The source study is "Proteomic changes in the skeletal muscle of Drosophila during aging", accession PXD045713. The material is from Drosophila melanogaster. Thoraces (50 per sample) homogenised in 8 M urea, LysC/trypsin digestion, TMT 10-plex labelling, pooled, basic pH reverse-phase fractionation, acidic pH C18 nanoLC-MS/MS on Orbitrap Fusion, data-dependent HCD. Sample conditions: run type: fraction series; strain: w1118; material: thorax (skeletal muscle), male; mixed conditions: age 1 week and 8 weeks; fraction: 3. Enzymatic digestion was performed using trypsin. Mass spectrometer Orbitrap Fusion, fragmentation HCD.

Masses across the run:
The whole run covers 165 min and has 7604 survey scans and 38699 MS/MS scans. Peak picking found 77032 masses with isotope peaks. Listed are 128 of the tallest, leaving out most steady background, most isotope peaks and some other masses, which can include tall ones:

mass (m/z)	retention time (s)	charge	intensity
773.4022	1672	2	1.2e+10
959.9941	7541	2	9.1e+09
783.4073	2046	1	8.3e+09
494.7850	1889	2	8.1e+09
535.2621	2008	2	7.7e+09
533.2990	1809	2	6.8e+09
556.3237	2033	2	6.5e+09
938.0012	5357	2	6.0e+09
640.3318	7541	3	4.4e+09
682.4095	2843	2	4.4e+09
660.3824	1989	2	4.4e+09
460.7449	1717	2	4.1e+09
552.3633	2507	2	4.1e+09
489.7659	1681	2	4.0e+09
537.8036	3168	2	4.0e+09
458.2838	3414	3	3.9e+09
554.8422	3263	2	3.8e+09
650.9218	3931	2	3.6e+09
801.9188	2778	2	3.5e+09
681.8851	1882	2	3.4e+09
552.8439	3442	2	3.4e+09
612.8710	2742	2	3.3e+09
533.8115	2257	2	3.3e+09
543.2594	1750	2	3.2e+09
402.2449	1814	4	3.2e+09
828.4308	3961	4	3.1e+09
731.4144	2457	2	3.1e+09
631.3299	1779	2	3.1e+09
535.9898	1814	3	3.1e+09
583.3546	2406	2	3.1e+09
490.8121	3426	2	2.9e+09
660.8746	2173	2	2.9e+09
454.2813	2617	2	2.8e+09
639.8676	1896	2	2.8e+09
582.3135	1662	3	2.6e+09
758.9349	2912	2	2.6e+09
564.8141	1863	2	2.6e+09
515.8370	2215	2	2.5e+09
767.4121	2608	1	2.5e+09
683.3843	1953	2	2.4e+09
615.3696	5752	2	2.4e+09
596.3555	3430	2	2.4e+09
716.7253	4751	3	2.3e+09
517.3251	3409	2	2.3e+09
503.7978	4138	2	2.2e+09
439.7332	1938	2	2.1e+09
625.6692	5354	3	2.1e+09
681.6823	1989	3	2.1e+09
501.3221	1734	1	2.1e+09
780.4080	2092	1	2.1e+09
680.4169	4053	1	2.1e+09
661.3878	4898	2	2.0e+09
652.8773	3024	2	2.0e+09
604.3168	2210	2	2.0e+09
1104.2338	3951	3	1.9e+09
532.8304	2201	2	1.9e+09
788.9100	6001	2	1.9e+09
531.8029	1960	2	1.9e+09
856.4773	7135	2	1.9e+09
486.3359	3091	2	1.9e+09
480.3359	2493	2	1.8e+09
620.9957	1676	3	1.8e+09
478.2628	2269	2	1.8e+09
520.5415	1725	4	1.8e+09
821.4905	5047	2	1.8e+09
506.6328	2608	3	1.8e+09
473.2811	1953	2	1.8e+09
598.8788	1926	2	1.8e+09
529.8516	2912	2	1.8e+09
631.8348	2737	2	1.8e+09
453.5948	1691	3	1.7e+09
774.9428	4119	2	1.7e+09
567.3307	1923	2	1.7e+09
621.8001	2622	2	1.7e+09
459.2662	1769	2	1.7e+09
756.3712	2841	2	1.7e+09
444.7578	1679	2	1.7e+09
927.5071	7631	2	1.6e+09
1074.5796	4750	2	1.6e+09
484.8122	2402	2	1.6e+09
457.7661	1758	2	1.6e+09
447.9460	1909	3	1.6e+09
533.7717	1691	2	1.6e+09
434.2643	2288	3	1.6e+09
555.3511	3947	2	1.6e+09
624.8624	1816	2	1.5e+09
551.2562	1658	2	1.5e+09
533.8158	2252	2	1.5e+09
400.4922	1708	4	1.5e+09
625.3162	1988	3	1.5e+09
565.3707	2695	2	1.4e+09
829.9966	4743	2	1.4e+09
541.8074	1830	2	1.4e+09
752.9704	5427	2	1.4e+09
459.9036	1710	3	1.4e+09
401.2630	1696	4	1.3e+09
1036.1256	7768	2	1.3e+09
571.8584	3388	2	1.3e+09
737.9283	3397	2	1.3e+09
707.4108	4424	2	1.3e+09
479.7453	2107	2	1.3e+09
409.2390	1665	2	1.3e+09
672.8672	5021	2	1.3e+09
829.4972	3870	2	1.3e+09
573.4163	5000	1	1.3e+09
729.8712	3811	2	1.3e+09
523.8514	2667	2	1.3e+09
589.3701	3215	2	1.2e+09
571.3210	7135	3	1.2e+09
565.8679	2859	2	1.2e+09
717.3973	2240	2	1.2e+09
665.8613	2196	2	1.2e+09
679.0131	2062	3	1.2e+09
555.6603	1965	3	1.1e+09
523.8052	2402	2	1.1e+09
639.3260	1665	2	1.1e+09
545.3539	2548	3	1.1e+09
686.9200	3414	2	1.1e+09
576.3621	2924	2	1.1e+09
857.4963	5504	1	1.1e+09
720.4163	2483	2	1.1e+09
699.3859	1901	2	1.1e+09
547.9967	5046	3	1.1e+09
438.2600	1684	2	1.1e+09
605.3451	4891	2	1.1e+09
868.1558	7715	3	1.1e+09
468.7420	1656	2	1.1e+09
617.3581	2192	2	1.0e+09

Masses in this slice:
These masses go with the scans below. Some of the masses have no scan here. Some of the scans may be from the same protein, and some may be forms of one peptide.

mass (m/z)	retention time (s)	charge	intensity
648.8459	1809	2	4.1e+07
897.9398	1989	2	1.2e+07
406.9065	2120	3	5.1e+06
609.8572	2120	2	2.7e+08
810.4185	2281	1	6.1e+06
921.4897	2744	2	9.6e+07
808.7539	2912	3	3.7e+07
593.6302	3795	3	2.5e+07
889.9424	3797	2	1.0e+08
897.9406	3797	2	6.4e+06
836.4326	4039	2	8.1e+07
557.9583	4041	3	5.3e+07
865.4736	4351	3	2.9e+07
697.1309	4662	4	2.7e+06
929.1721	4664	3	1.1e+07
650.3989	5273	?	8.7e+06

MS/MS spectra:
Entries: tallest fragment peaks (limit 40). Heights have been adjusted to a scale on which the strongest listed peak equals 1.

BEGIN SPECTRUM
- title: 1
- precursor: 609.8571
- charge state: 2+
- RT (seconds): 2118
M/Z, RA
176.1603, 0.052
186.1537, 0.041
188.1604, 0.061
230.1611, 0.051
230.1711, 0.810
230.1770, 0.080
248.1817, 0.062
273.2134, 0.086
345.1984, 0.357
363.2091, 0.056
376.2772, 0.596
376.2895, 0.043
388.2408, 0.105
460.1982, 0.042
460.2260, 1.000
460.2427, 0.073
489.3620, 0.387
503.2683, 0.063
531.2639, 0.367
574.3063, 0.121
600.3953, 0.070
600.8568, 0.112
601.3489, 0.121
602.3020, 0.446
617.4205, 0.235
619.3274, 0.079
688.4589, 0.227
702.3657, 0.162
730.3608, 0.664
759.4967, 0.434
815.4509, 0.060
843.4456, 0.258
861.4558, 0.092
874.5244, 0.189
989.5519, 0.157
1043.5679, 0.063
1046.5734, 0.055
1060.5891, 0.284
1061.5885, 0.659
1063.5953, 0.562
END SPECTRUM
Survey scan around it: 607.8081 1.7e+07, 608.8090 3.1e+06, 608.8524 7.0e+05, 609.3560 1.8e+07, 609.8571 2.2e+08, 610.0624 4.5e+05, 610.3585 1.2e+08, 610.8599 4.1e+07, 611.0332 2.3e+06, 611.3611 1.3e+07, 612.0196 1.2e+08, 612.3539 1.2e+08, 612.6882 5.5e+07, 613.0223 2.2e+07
Proposed peptides:
1) (tmt)-DDAAQLK(tmt) [99%]
Assignments: 230.1711 cleaved tag | 345.1984 b1 | 376.2772 y1 | 460.2260 b2 | 489.3620 y2 | 503.2683 a3 | 531.2639 b3 | 574.3063 a4 | 600.3953 y3-NH3 | 600.8568 parent-H2O²⁺ | 601.3489 parent-NH3²⁺ | 602.3020 b4 | 617.4205 y3 | 688.4589 y4 | 702.3657 a5 | 730.3608 b5 | 759.4967 y5 | 815.4509 a6 | 843.4456 b6 | 874.5244 y6

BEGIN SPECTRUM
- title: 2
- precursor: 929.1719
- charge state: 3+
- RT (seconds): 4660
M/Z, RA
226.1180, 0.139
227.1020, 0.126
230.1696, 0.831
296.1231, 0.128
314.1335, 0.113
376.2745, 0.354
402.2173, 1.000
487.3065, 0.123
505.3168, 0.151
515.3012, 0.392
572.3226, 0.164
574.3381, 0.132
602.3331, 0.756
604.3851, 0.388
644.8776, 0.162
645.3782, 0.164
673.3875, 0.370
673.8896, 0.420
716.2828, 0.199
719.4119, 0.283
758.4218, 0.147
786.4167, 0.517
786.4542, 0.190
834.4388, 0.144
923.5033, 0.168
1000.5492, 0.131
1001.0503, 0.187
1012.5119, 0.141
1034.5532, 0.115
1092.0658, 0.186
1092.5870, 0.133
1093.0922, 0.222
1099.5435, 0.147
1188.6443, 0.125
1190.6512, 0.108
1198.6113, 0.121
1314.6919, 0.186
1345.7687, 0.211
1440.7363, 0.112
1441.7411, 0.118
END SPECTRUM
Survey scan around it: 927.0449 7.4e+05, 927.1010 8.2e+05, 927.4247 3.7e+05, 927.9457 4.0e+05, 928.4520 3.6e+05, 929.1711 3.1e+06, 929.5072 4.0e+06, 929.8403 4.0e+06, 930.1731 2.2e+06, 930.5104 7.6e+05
Proposed peptides:
1) (tmt)-GDISPSPESVLEGPK(tmt)DDVEK(tmt) [99%]
Assignments: 227.1020 internal-PE | 230.1696 cleaved tag | 296.1231 internal-SPE-H2O | 314.1335 internal-SPE | 376.2745 y1 | 402.2173 b2 | 487.3065 a3 | 505.3168 y2 | 515.3012 b3 | 574.3381 a4 | 602.3331 b4 | 604.3851 y3 | 644.8776 y7²⁺ | 645.3782 y7²⁺ M+1 | 673.3875 y8²⁺ | 673.8896 y8²⁺ M+1 | 719.4119 y4 | 758.4218 a6 | 786.4167 b6 | 834.4388 y5 | 923.5033 parent-NH3³⁺ | 1000.5492 y14²⁺ | 1001.0503 y14²⁺ M+1 | 1012.5119 b8 | 1092.5870 y16²⁺ | 1093.0922 y16²⁺ M+1 | 1099.5435 b9 | 1198.6113 b10 | 1345.7687 y8 | 1440.7363 b12 | 1441.7411 b12 M+1

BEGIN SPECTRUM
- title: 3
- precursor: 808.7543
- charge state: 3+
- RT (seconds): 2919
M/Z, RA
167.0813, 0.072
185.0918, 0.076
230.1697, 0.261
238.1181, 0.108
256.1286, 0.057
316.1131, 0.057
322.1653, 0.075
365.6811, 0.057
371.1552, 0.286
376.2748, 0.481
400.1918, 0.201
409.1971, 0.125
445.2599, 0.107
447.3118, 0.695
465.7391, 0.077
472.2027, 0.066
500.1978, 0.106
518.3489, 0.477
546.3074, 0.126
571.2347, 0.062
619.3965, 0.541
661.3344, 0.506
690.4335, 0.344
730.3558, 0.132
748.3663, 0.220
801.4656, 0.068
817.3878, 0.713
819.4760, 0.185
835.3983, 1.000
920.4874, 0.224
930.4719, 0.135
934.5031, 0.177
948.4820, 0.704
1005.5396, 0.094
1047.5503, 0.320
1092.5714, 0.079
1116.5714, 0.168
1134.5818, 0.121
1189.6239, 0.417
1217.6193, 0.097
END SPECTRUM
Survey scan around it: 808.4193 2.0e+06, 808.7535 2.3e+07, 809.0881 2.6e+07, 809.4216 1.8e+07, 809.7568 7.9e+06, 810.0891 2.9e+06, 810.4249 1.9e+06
Proposed peptides:
1) (tmt)-GGTTDSSLVSTPSADEATAAK(tmt) [99%]
Assignments: 167.0813 internal-PS-H2O | 185.0918 internal-PS | 230.1697 cleaved tag | 238.1181 internal-PSA-H2O | 256.1286 internal-PSA | 316.1131 internal-ADE | 371.1552 internal-PSAD | 376.2748 y1 | 445.2599 b3 | 447.3118 y2 | 500.1978 internal-PSADE | 518.3489 y3 | 546.3074 b4 | 571.2347 internal-PSADEA | 619.3965 y4 | 661.3344 b5 | 690.4335 y5 | 730.3558 b6-H2O | 748.3663 b6 | 801.4656 y6-H2O | 817.3878 b7-H2O | 819.4760 y6 | 835.3983 b7 | 920.4874 a8 | 930.4719 b8-H2O | 934.5031 y7 | 948.4820 b8 | 1005.5396 y8 | 1047.5503 b9 | 1092.5714 y9 | 1116.5714 b10-H2O | 1134.5818 b10 | 1189.6239 y10 | 1217.6193 b11-H2O

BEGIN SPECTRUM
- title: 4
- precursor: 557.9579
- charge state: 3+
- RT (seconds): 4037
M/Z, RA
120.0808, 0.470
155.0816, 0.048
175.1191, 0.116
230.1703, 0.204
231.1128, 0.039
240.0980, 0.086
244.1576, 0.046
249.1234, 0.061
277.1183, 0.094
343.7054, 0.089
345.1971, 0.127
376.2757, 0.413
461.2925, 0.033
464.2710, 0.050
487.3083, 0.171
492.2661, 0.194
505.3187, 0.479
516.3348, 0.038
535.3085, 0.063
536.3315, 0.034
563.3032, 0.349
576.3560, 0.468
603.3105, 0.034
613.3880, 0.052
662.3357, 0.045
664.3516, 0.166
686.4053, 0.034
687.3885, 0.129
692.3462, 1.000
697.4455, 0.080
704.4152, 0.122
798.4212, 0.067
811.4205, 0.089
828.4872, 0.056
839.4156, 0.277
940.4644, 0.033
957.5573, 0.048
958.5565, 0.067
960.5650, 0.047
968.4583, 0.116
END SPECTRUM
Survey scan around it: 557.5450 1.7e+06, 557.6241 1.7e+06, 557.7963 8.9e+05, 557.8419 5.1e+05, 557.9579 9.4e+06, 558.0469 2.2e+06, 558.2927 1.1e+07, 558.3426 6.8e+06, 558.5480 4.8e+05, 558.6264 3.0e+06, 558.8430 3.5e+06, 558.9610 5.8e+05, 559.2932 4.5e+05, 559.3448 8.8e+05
Proposed peptides:
1) (tmt)-DFAEFEQAEK(tmt) [99%]
Assignments: 120.0808 immonium F | 230.1703 cleaved tag | 244.1576 y2-H2O²⁺ | 249.1234 internal-EF-CO | 277.1183 internal-EF | 343.7054 y4-H2O²⁺ | 345.1971 b1 | 376.2757 y1 | 464.2710 a2 | 487.3083 y2-H2O | 492.2661 b2 | 505.3187 y2 | 535.3085 a3 | 563.3032 b3 | 576.3560 y3 | 664.3516 a4 | 686.4053 y4-H2O | 687.3885 y4-NH3 | 692.3462 b4 | 704.4152 y4 | 811.4205 a5 | 839.4156 b5 | 940.4644 a6 | 968.4583 b6

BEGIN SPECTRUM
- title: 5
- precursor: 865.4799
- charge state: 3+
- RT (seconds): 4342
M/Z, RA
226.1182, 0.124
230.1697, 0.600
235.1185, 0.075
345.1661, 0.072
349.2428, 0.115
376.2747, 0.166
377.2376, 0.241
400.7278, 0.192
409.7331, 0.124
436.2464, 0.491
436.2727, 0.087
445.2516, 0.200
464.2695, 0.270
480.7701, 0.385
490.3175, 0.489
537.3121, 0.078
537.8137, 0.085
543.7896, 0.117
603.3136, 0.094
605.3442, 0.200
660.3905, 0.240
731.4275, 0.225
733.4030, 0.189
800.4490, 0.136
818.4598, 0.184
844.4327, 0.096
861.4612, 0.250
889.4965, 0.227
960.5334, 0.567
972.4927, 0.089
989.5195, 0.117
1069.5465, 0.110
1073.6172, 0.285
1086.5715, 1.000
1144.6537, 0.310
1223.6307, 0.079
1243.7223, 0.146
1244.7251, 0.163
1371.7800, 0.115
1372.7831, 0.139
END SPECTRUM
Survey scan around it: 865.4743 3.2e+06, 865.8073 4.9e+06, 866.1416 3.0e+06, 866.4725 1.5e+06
Proposed peptides:
1) (tmt)-FSPVASAALAVQHPQQQDNK(tmt) [90%]
Assignments: 226.1182 internal-PQ | 230.1697 cleaved tag | 235.1185 internal-HP | 349.2428 a1 | 376.2747 y1 | 377.2376 b1 | 436.2727 a2 | 464.2695 b2 | 490.3175 y2 | 543.7896 y7²⁺ | 603.3136 y8-H2O²⁺ | 605.3442 y3 | 660.3905 b4 | 731.4275 b5 | 733.4030 y4 | 800.4490 b6-H2O | 818.4598 b6 | 844.4327 y5-NH3 | 861.4612 y5 | 889.4965 b7 | 960.5334 b8 | 972.4927 y6-NH3 | 989.5195 y6 | 1069.5465 y7-NH3 | 1073.6172 b9 | 1086.5715 y7 | 1144.6537 b10 | 1223.6307 y8 | 1243.7223 b11 | 1244.7251 b11 M+1 | 1371.7800 b12 | 1372.7831 b12 M+1

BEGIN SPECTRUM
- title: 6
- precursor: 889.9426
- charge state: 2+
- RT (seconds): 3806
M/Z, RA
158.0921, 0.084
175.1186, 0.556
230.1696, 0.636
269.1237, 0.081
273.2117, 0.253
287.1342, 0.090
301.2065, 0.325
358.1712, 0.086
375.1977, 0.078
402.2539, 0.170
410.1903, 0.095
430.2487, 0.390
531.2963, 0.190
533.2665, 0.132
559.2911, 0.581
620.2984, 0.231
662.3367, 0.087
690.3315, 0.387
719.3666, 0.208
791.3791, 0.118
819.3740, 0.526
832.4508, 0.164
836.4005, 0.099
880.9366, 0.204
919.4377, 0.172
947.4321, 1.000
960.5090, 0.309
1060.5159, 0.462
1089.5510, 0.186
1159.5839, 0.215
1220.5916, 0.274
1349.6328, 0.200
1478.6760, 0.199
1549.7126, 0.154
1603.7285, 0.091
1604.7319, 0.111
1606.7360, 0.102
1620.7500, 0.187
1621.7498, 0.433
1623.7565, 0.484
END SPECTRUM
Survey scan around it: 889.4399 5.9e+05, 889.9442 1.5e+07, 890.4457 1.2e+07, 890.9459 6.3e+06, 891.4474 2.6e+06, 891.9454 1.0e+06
Proposed peptides:
1) (tmt)-AEEMEQIVSGTAER [99%]
Assignments: 158.0921 y1-NH3 | 175.1186 y1 | 230.1696 cleaved tag | 273.2117 a1 | 287.1342 y2-NH3 | 301.2065 b1 | 358.1712 y3-NH3 | 375.1977 y3 | 402.2539 a2 | 430.2487 b2 | 531.2963 a3 | 533.2665 y5 | 559.2911 b3 | 620.2984 y6 | 662.3367 a4 | 690.3315 b4 | 719.3666 y7 | 791.3791 a5 | 819.3740 b5 | 832.4508 y8 | 880.9366 parent-H2O²⁺ | 919.4377 a6 | 947.4321 b6 | 960.5090 y9 | 1060.5159 b7 | 1089.5510 y10 | 1159.5839 b8 | 1220.5916 y11 | 1349.6328 y12 | 1478.6760 y13

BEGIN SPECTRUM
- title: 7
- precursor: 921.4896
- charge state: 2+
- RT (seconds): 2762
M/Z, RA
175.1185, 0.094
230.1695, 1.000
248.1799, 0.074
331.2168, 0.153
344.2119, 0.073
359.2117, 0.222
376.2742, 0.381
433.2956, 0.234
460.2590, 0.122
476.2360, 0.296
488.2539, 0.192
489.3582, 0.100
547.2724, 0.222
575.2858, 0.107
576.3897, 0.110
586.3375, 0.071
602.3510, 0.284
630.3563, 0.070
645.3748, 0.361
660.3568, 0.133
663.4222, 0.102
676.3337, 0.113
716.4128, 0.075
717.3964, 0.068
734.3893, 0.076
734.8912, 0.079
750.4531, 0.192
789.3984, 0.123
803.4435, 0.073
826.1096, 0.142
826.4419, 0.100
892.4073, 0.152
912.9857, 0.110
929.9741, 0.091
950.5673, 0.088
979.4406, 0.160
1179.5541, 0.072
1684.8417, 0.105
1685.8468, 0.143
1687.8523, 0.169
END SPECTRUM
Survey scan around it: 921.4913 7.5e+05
Proposed peptides:
1) (tmt)-EESTSESLSSSLK(tmt) [99%]
Assignments: 230.1695 cleaved tag | 331.2168 a1 | 359.2117 b1 | 376.2742 y1 | 460.2590 a2 | 488.2539 b2 | 489.3582 y2 | 575.2858 b3 | 576.3897 y3 | 663.4222 y4 | 676.3337 b4 | 750.4531 y5 | 892.4073 b6 | 950.5673 y7 | 979.4406 b7 | 1179.5541 b9

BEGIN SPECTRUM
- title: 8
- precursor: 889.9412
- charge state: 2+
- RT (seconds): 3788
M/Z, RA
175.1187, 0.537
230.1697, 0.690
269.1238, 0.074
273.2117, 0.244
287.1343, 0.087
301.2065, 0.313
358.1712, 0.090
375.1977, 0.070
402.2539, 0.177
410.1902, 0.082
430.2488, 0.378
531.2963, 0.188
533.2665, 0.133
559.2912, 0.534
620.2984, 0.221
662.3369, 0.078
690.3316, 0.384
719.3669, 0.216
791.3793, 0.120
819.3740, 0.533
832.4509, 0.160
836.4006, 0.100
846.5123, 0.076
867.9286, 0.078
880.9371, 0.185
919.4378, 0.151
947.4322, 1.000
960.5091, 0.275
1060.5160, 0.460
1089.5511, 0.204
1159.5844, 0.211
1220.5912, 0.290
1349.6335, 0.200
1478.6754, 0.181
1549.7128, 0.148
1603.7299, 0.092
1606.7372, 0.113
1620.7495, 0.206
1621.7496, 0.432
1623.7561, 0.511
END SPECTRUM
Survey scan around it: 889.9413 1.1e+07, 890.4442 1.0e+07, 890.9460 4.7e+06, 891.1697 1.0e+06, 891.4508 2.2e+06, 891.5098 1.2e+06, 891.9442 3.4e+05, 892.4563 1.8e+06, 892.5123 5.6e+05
Same precursor as scan 6 and at about the same time. Recurring here: scan 6's y6, y7, y8, y9, y10, y11, y12 and y13.
Proposed peptides:
1) (tmt)-AEEMEQIVSGTAER [99%]
Assignments: 175.1187 y1 | 230.1697 cleaved tag | 273.2117 a1 | 287.1343 y2-NH3 | 301.2065 b1 | 358.1712 y3-NH3 | 375.1977 y3 | 402.2539 a2 | 430.2488 b2 | 531.2963 a3 | 533.2665 y5 | 559.2912 b3 | 620.2984 y6 | 662.3369 a4 | 690.3316 b4 | 719.3669 y7 | 791.3793 a5 | 819.3740 b5 | 832.4509 y8 | 880.9371 parent-H2O²⁺ | 919.4378 a6 | 947.4322 b6 | 960.5091 y9 | 1060.5160 b7 | 1089.5511 y10 | 1159.5844 b8 | 1220.5912 y11 | 1349.6335 y12 | 1478.6754 y13

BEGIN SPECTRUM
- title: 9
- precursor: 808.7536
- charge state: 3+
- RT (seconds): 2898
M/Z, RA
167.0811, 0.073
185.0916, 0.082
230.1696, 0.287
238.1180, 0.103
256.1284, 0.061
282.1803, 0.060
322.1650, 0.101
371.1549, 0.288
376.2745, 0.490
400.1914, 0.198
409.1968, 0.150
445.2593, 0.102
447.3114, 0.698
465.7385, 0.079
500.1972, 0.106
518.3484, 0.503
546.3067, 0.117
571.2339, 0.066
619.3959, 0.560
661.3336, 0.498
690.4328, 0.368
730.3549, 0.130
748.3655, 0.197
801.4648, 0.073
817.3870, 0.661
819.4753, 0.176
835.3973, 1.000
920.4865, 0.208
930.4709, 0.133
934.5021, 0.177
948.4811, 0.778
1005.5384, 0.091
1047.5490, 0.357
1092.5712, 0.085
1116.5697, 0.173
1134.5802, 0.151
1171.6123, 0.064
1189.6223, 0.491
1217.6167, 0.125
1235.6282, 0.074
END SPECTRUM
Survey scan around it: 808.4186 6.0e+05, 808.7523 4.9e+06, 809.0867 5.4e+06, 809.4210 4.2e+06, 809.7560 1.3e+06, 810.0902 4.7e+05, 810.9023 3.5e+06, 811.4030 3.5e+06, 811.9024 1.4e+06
Same precursor as scan 3 and at about the same time. The peaks in common include scan 3's y3, y4, y5, y6, y7, y8, y9 and y10.
Proposed peptides:
1) (tmt)-GGTTDSSLVSTPSADEATAAK(tmt) [99%]
Assignments: 167.0811 internal-PS-H2O | 185.0916 internal-PS | 230.1696 cleaved tag | 238.1180 internal-PSA-H2O | 256.1284 internal-PSA | 371.1549 internal-PSAD | 376.2745 y1 | 445.2593 b3 | 447.3114 y2 | 500.1972 internal-PSADE | 518.3484 y3 | 546.3067 b4 | 571.2339 internal-PSADEA | 619.3959 y4 | 661.3336 b5 | 690.4328 y5 | 730.3549 b6-H2O | 748.3655 b6 | 801.4648 y6-H2O | 817.3870 b7-H2O | 819.4753 y6 | 835.3973 b7 | 920.4865 a8 | 930.4709 b8-H2O | 934.5021 y7 | 948.4811 b8 | 1005.5384 y8 | 1047.5490 b9 | 1092.5712 y9 | 1116.5697 b10-H2O | 1134.5802 b10 | 1171.6123 y10-H2O | 1189.6223 y10 | 1217.6167 b11-H2O | 1235.6282 b11

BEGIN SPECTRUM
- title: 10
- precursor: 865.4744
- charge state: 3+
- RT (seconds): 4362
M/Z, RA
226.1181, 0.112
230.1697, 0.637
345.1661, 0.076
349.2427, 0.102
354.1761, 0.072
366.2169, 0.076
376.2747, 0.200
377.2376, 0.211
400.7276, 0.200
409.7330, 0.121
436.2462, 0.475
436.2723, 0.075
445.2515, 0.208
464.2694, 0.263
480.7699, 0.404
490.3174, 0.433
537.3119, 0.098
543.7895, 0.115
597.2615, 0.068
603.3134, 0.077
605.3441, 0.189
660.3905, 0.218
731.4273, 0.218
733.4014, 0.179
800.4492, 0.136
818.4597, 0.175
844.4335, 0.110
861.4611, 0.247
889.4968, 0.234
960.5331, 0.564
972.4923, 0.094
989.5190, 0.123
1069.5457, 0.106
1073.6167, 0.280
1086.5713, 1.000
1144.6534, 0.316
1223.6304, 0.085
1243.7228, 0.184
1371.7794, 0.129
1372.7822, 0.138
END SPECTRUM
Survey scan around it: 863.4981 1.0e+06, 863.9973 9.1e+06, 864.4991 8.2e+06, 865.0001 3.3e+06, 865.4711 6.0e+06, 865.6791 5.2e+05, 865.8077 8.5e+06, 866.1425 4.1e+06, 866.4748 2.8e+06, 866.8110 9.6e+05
Same precursor as scan 5 and at about the same time. Shared peaks include scan 5's y2, y3, y4, y5, y6, y7, y7²⁺ and y8.
Proposed peptides:
1) (tmt)-FSPVASAALAVQHPQQQDNK(tmt) [99%]
Assignments: 226.1181 internal-PQ | 230.1697 cleaved tag | 349.2427 a1 | 354.1761 internal-PQQ | 376.2747 y1 | 377.2376 b1 | 436.2723 a2 | 464.2694 b2 | 490.3174 y2 | 543.7895 y7²⁺ | 597.2615 internal-PQQQD | 603.3134 y8-H2O²⁺ | 605.3441 y3 | 660.3905 b4 | 731.4273 b5 | 733.4014 y4 | 800.4492 b6-H2O | 818.4597 b6 | 844.4335 y5-NH3 | 861.4611 y5 | 889.4968 b7 | 960.5331 b8 | 972.4923 y6-NH3 | 989.5190 y6 | 1069.5457 y7-NH3 | 1073.6167 b9 | 1086.5713 y7 | 1144.6534 b10 | 1223.6304 y8 | 1243.7228 b11 | 1371.7794 b12 | 1372.7822 b12 M+1

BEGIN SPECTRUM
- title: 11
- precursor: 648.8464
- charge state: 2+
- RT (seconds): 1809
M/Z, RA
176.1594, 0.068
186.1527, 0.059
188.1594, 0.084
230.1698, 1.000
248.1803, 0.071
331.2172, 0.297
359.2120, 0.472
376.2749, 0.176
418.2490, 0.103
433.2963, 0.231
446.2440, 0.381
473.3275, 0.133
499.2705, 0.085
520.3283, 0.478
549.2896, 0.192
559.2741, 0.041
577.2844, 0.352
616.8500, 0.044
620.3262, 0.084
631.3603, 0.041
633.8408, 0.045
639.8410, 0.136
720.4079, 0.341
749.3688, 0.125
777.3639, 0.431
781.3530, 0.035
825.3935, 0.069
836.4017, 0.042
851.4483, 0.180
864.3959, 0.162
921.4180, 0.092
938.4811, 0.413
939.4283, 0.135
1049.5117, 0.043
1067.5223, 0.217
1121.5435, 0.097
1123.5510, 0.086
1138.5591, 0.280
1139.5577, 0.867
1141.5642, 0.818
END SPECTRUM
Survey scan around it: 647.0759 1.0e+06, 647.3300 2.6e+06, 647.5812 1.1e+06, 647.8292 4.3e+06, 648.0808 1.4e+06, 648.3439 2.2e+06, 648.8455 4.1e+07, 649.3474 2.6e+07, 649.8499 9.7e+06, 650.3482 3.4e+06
Proposed peptides:
1) (tmt)-ESMAESGK(tmt) [90%]
Assignments: 230.1698 cleaved tag | 331.2172 a1 | 359.2120 b1 | 376.2749 y1 | 418.2490 a2 | 433.2963 y2 | 446.2440 b2 | 520.3283 y3 | 549.2896 a3 | 559.2741 b3-H2O | 577.2844 b3 | 631.3603 y4-H2O | 639.8410 parent-H2O²⁺ | 720.4079 y5 | 749.3688 a5 | 777.3639 b5 | 836.4017 a6 | 851.4483 y6 | 864.3959 b6 | 921.4180 b7 | 938.4811 y7

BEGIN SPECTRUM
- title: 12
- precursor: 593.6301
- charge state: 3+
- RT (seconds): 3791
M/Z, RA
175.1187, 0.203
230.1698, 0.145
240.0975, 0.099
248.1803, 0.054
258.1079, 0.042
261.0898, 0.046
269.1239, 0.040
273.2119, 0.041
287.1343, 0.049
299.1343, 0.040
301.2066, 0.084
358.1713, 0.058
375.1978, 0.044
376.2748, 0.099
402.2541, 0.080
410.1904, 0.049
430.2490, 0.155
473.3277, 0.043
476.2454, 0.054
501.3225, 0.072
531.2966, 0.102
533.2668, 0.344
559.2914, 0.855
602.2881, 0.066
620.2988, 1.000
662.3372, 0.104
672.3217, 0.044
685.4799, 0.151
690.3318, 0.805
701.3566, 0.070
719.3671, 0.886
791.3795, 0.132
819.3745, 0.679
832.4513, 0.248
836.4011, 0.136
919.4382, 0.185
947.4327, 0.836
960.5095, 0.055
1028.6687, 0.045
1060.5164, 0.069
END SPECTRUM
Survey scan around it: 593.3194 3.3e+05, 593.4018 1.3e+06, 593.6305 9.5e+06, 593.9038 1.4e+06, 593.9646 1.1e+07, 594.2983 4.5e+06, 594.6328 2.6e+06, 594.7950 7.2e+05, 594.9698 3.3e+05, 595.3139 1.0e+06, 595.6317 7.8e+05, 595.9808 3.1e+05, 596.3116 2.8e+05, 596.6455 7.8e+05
The same neutral mass as scan 8, in a different charge state and at about the same time. The peaks in common include that scan's b7, y1, y3, y5, y6, y7, y8 and y9.
Proposed peptides:
1) (tmt)-AEEMEQIVSGTAER [99%]
Assignments: 175.1187 y1 | 230.1698 cleaved tag | 240.0975 internal-EQ-H2O | 258.1079 internal-EQ | 261.0898 internal-EM | 273.2119 a1 | 287.1343 y2-NH3 | 301.2066 b1 | 358.1713 y3-NH3 | 375.1978 y3 | 402.2541 a2 | 430.2490 b2 | 476.2454 y4 | 531.2966 a3 | 533.2668 y5 | 559.2914 b3 | 602.2881 y6-H2O | 620.2988 y6 | 662.3372 a4 | 672.3217 b4-H2O | 690.3318 b4 | 701.3566 y7-H2O | 719.3671 y7 | 791.3795 a5 | 819.3745 b5 | 832.4513 y8 | 919.4382 a6 | 947.4327 b6 | 960.5095 y9 | 1060.5164 b7

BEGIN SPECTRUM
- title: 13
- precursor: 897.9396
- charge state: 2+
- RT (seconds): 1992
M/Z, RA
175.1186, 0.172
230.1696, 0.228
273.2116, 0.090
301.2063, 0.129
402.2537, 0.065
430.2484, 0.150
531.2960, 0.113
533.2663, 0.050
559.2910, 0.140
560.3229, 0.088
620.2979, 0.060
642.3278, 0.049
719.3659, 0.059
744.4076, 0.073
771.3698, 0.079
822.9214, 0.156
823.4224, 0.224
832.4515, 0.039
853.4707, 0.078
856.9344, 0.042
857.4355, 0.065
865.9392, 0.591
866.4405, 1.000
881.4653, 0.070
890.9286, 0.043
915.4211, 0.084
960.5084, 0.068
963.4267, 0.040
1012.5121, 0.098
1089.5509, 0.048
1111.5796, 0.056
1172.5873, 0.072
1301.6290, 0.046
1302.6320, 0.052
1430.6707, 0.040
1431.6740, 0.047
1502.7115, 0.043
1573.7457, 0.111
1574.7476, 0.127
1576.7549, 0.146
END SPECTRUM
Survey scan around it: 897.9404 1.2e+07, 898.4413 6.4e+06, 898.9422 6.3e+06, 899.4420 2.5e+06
Compared with scan 6, this peptide measures about 15.99 Da heavier. Shared peaks include that scan's b3, y1, y5, y6, y7, y8, y9 and y10. Shifted by that mass: scan 6's b6 to 963.4267.
Proposed peptides:
1) (tmt)-AEEM(ox)EQIVSGTAER [99%]
Assignments: 175.1186 y1 | 230.1696 cleaved tag | 273.2116 a1 | 301.2063 b1 | 402.2537 a2 | 430.2484 b2 | 531.2960 a3 | 533.2663 y5 | 559.2910 b3 | 620.2979 y6 | 642.3278 b4-CH4SO | 719.3659 y7 | 771.3698 b5-CH4SO | 832.4515 y8 | 865.9392 parent-CH4SO²⁺ | 866.4405 parent-CH4SO²⁺ M+1 | 960.5084 y9 | 963.4267 b6 | 1012.5121 b7-CH4SO | 1089.5509 y10 | 1111.5796 b8-CH4SO | 1172.5873 y11-CH4SO | 1301.6290 b10-H2O | 1302.6320 b10-H2O M+1 | 1430.6707 y13-CH4SO | 1431.6740 y13-CH4SO M+1

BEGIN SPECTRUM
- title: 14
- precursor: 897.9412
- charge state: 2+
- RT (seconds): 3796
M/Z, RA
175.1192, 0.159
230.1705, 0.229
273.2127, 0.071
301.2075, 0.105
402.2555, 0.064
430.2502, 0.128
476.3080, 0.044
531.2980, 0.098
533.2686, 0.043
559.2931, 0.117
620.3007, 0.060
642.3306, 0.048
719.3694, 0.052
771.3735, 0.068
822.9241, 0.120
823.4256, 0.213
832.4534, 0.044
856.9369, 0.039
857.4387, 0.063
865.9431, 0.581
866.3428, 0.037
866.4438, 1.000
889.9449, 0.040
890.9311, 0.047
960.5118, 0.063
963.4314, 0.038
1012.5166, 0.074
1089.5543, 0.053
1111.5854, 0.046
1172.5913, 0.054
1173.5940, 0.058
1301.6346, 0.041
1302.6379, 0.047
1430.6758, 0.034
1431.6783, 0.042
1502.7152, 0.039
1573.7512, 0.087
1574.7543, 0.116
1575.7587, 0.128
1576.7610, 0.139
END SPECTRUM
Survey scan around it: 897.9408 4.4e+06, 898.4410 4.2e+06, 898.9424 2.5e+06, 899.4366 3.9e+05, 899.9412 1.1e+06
Same precursor as scan 13, but 30 min later. Shared peaks include that scan's b6, y1, y5, y6, y7, y8, y9 and y10.
Proposed peptides:
1) (tmt)-AEEM(ox)EQIVSGTAER [99%]
Assignments: 175.1192 y1 | 230.1705 cleaved tag | 273.2127 a1 | 301.2075 b1 | 402.2555 a2 | 430.2502 b2 | 531.2980 a3 | 533.2686 y5 | 559.2931 b3 | 620.3007 y6 | 642.3306 b4-CH4SO | 719.3694 y7 | 771.3735 b5-CH4SO | 832.4534 y8 | 865.9431 parent-CH4SO²⁺ | 866.4438 parent-CH4SO²⁺ M+1 | 960.5118 y9 | 963.4314 b6 | 1012.5166 b7-CH4SO | 1089.5543 y10 | 1111.5854 b8-CH4SO | 1172.5913 y11-CH4SO | 1173.5940 y11-CH4SO M+1 | 1301.6346 b10-H2O | 1302.6379 b10-H2O M+1 | 1430.6758 y13-CH4SO | 1431.6783 y13-CH4SO M+1

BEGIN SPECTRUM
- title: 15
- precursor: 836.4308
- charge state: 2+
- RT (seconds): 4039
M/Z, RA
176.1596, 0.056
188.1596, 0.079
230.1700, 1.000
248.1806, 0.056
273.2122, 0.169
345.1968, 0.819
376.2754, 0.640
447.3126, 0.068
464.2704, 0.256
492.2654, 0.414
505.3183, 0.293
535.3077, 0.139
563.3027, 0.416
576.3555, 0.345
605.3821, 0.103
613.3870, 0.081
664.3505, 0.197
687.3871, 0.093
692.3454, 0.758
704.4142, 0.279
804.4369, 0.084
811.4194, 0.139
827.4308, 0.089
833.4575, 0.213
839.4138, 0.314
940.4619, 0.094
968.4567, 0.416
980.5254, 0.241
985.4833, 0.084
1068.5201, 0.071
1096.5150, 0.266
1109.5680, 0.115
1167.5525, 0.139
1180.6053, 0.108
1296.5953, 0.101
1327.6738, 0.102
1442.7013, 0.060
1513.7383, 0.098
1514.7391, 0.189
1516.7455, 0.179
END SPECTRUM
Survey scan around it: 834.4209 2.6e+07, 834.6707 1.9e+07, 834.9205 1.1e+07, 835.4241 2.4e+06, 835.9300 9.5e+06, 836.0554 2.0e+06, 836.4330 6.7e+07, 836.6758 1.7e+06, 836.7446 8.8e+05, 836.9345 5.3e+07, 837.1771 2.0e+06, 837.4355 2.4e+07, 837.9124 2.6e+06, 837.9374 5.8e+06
The same neutral mass as scan 4, at another charge and at about the same time. Recurring here: scan 4's b3, b4, b5, b6, y1, y2, y3 and y4.
Proposed peptides:
1) (tmt)-DFAEFEQAEK(tmt) [99%]
Assignments: 230.1700 cleaved tag | 345.1968 b1 | 376.2754 y1 | 464.2704 a2 | 492.2654 b2 | 505.3183 y2 | 535.3077 a3 | 563.3027 b3 | 576.3555 y3 | 664.3505 a4 | 687.3871 y4-NH3 | 692.3454 b4 | 704.4142 y4 | 811.4194 a5 | 827.4308 parent-H2O²⁺ | 833.4575 y5 | 839.4138 b5 | 940.4619 a6 | 968.4567 b6 | 980.5254 y6 | 1068.5201 a7 | 1096.5150 b7 | 1109.5680 y7 | 1167.5525 b8 | 1180.6053 y8 | 1296.5953 b9 | 1327.6738 y9

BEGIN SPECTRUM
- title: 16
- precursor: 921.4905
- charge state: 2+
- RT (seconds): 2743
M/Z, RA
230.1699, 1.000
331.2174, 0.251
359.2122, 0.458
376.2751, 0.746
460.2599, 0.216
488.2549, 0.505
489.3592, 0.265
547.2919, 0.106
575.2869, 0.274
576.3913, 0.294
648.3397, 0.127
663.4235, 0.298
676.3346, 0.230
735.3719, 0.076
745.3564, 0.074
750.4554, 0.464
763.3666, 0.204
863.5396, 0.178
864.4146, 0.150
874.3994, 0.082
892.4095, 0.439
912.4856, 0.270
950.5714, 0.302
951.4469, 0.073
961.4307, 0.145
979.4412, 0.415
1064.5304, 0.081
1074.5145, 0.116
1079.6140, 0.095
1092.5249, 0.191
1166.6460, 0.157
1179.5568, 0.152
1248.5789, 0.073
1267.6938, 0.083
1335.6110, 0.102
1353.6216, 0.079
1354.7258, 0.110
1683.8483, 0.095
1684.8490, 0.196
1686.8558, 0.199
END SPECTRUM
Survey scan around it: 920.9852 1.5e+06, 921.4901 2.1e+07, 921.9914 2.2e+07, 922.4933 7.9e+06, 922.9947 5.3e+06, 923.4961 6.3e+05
Same precursor as scan 7 and at about the same time. Recurring here: that scan's b7, b9, y1, y2, y3, y4, y5 and y7.
Proposed peptides:
1) (tmt)-EESTSESLSSSLK(tmt) [99%]
Assignments: 230.1699 cleaved tag | 331.2174 a1 | 359.2122 b1 | 376.2751 y1 | 460.2599 a2 | 488.2549 b2 | 489.3592 y2 | 547.2919 a3 | 575.2869 b3 | 576.3913 y3 | 648.3397 a4 | 663.4235 y4 | 676.3346 b4 | 735.3719 a5 | 745.3564 b5-H2O | 750.4554 y5 | 763.3666 b5 | 863.5396 y6 | 864.4146 a6 | 874.3994 b6-H2O | 892.4095 b6 | 912.4856 parent-H2O²⁺ | 950.5714 y7 | 951.4469 a7 | 961.4307 b7-H2O | 979.4412 b7 | 1064.5304 a8 | 1074.5145 b8-H2O | 1079.6140 y8 | 1092.5249 b8 | 1166.6460 y9 | 1179.5568 b9 | 1248.5789 b10-H2O | 1267.6938 y10 | 1335.6110 b11-H2O | 1353.6216 b11 | 1354.7258 y11

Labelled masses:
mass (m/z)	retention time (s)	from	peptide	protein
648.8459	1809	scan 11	(tmt)-ESMAESGK(tmt)	futsch
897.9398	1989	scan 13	(tmt)-AEEM(ox)EQIVSGTAER	futsch
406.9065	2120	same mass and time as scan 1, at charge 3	(tmt)-DDAAQLK(tmt)	futsch
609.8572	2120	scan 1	(tmt)-DDAAQLK(tmt)	futsch
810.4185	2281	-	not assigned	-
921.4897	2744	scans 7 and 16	(tmt)-EESTSESLSSSLK(tmt)	futsch
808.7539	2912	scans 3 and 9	(tmt)-GGTTDSSLVSTPSADEATAAK(tmt)	futsch
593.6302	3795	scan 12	(tmt)-AEEMEQIVSGTAER	futsch
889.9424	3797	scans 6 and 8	(tmt)-AEEMEQIVSGTAER	futsch
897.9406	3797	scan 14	(tmt)-AEEM(ox)EQIVSGTAER	futsch
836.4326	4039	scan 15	(tmt)-DFAEFEQAEK(tmt)	futsch
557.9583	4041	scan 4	(tmt)-DFAEFEQAEK(tmt)	futsch
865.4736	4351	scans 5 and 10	(tmt)-FSPVASAALAVQHPQQQDNK(tmt)	futsch
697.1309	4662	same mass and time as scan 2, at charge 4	(tmt)-GDISPSPESVLEGPK(tmt)DDVEK(tmt)	futsch
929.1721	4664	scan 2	(tmt)-GDISPSPESVLEGPK(tmt)DDVEK(tmt)	futsch
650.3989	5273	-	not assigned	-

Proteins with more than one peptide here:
- Scans 1, 2, 3, 4, 5, 6, 7, 8, 9, 10, 11, 12, 13, 14, 15 and 16: 8 peptides of Microtubule-associated protein futsch (futsch, Q9W596). These scans cover residues 613-632, 930-950, 2389-2396, 2767-2773, 2808-2817, 2930-2949, 4563-4575 and 5241-5254 of its 5495 residues.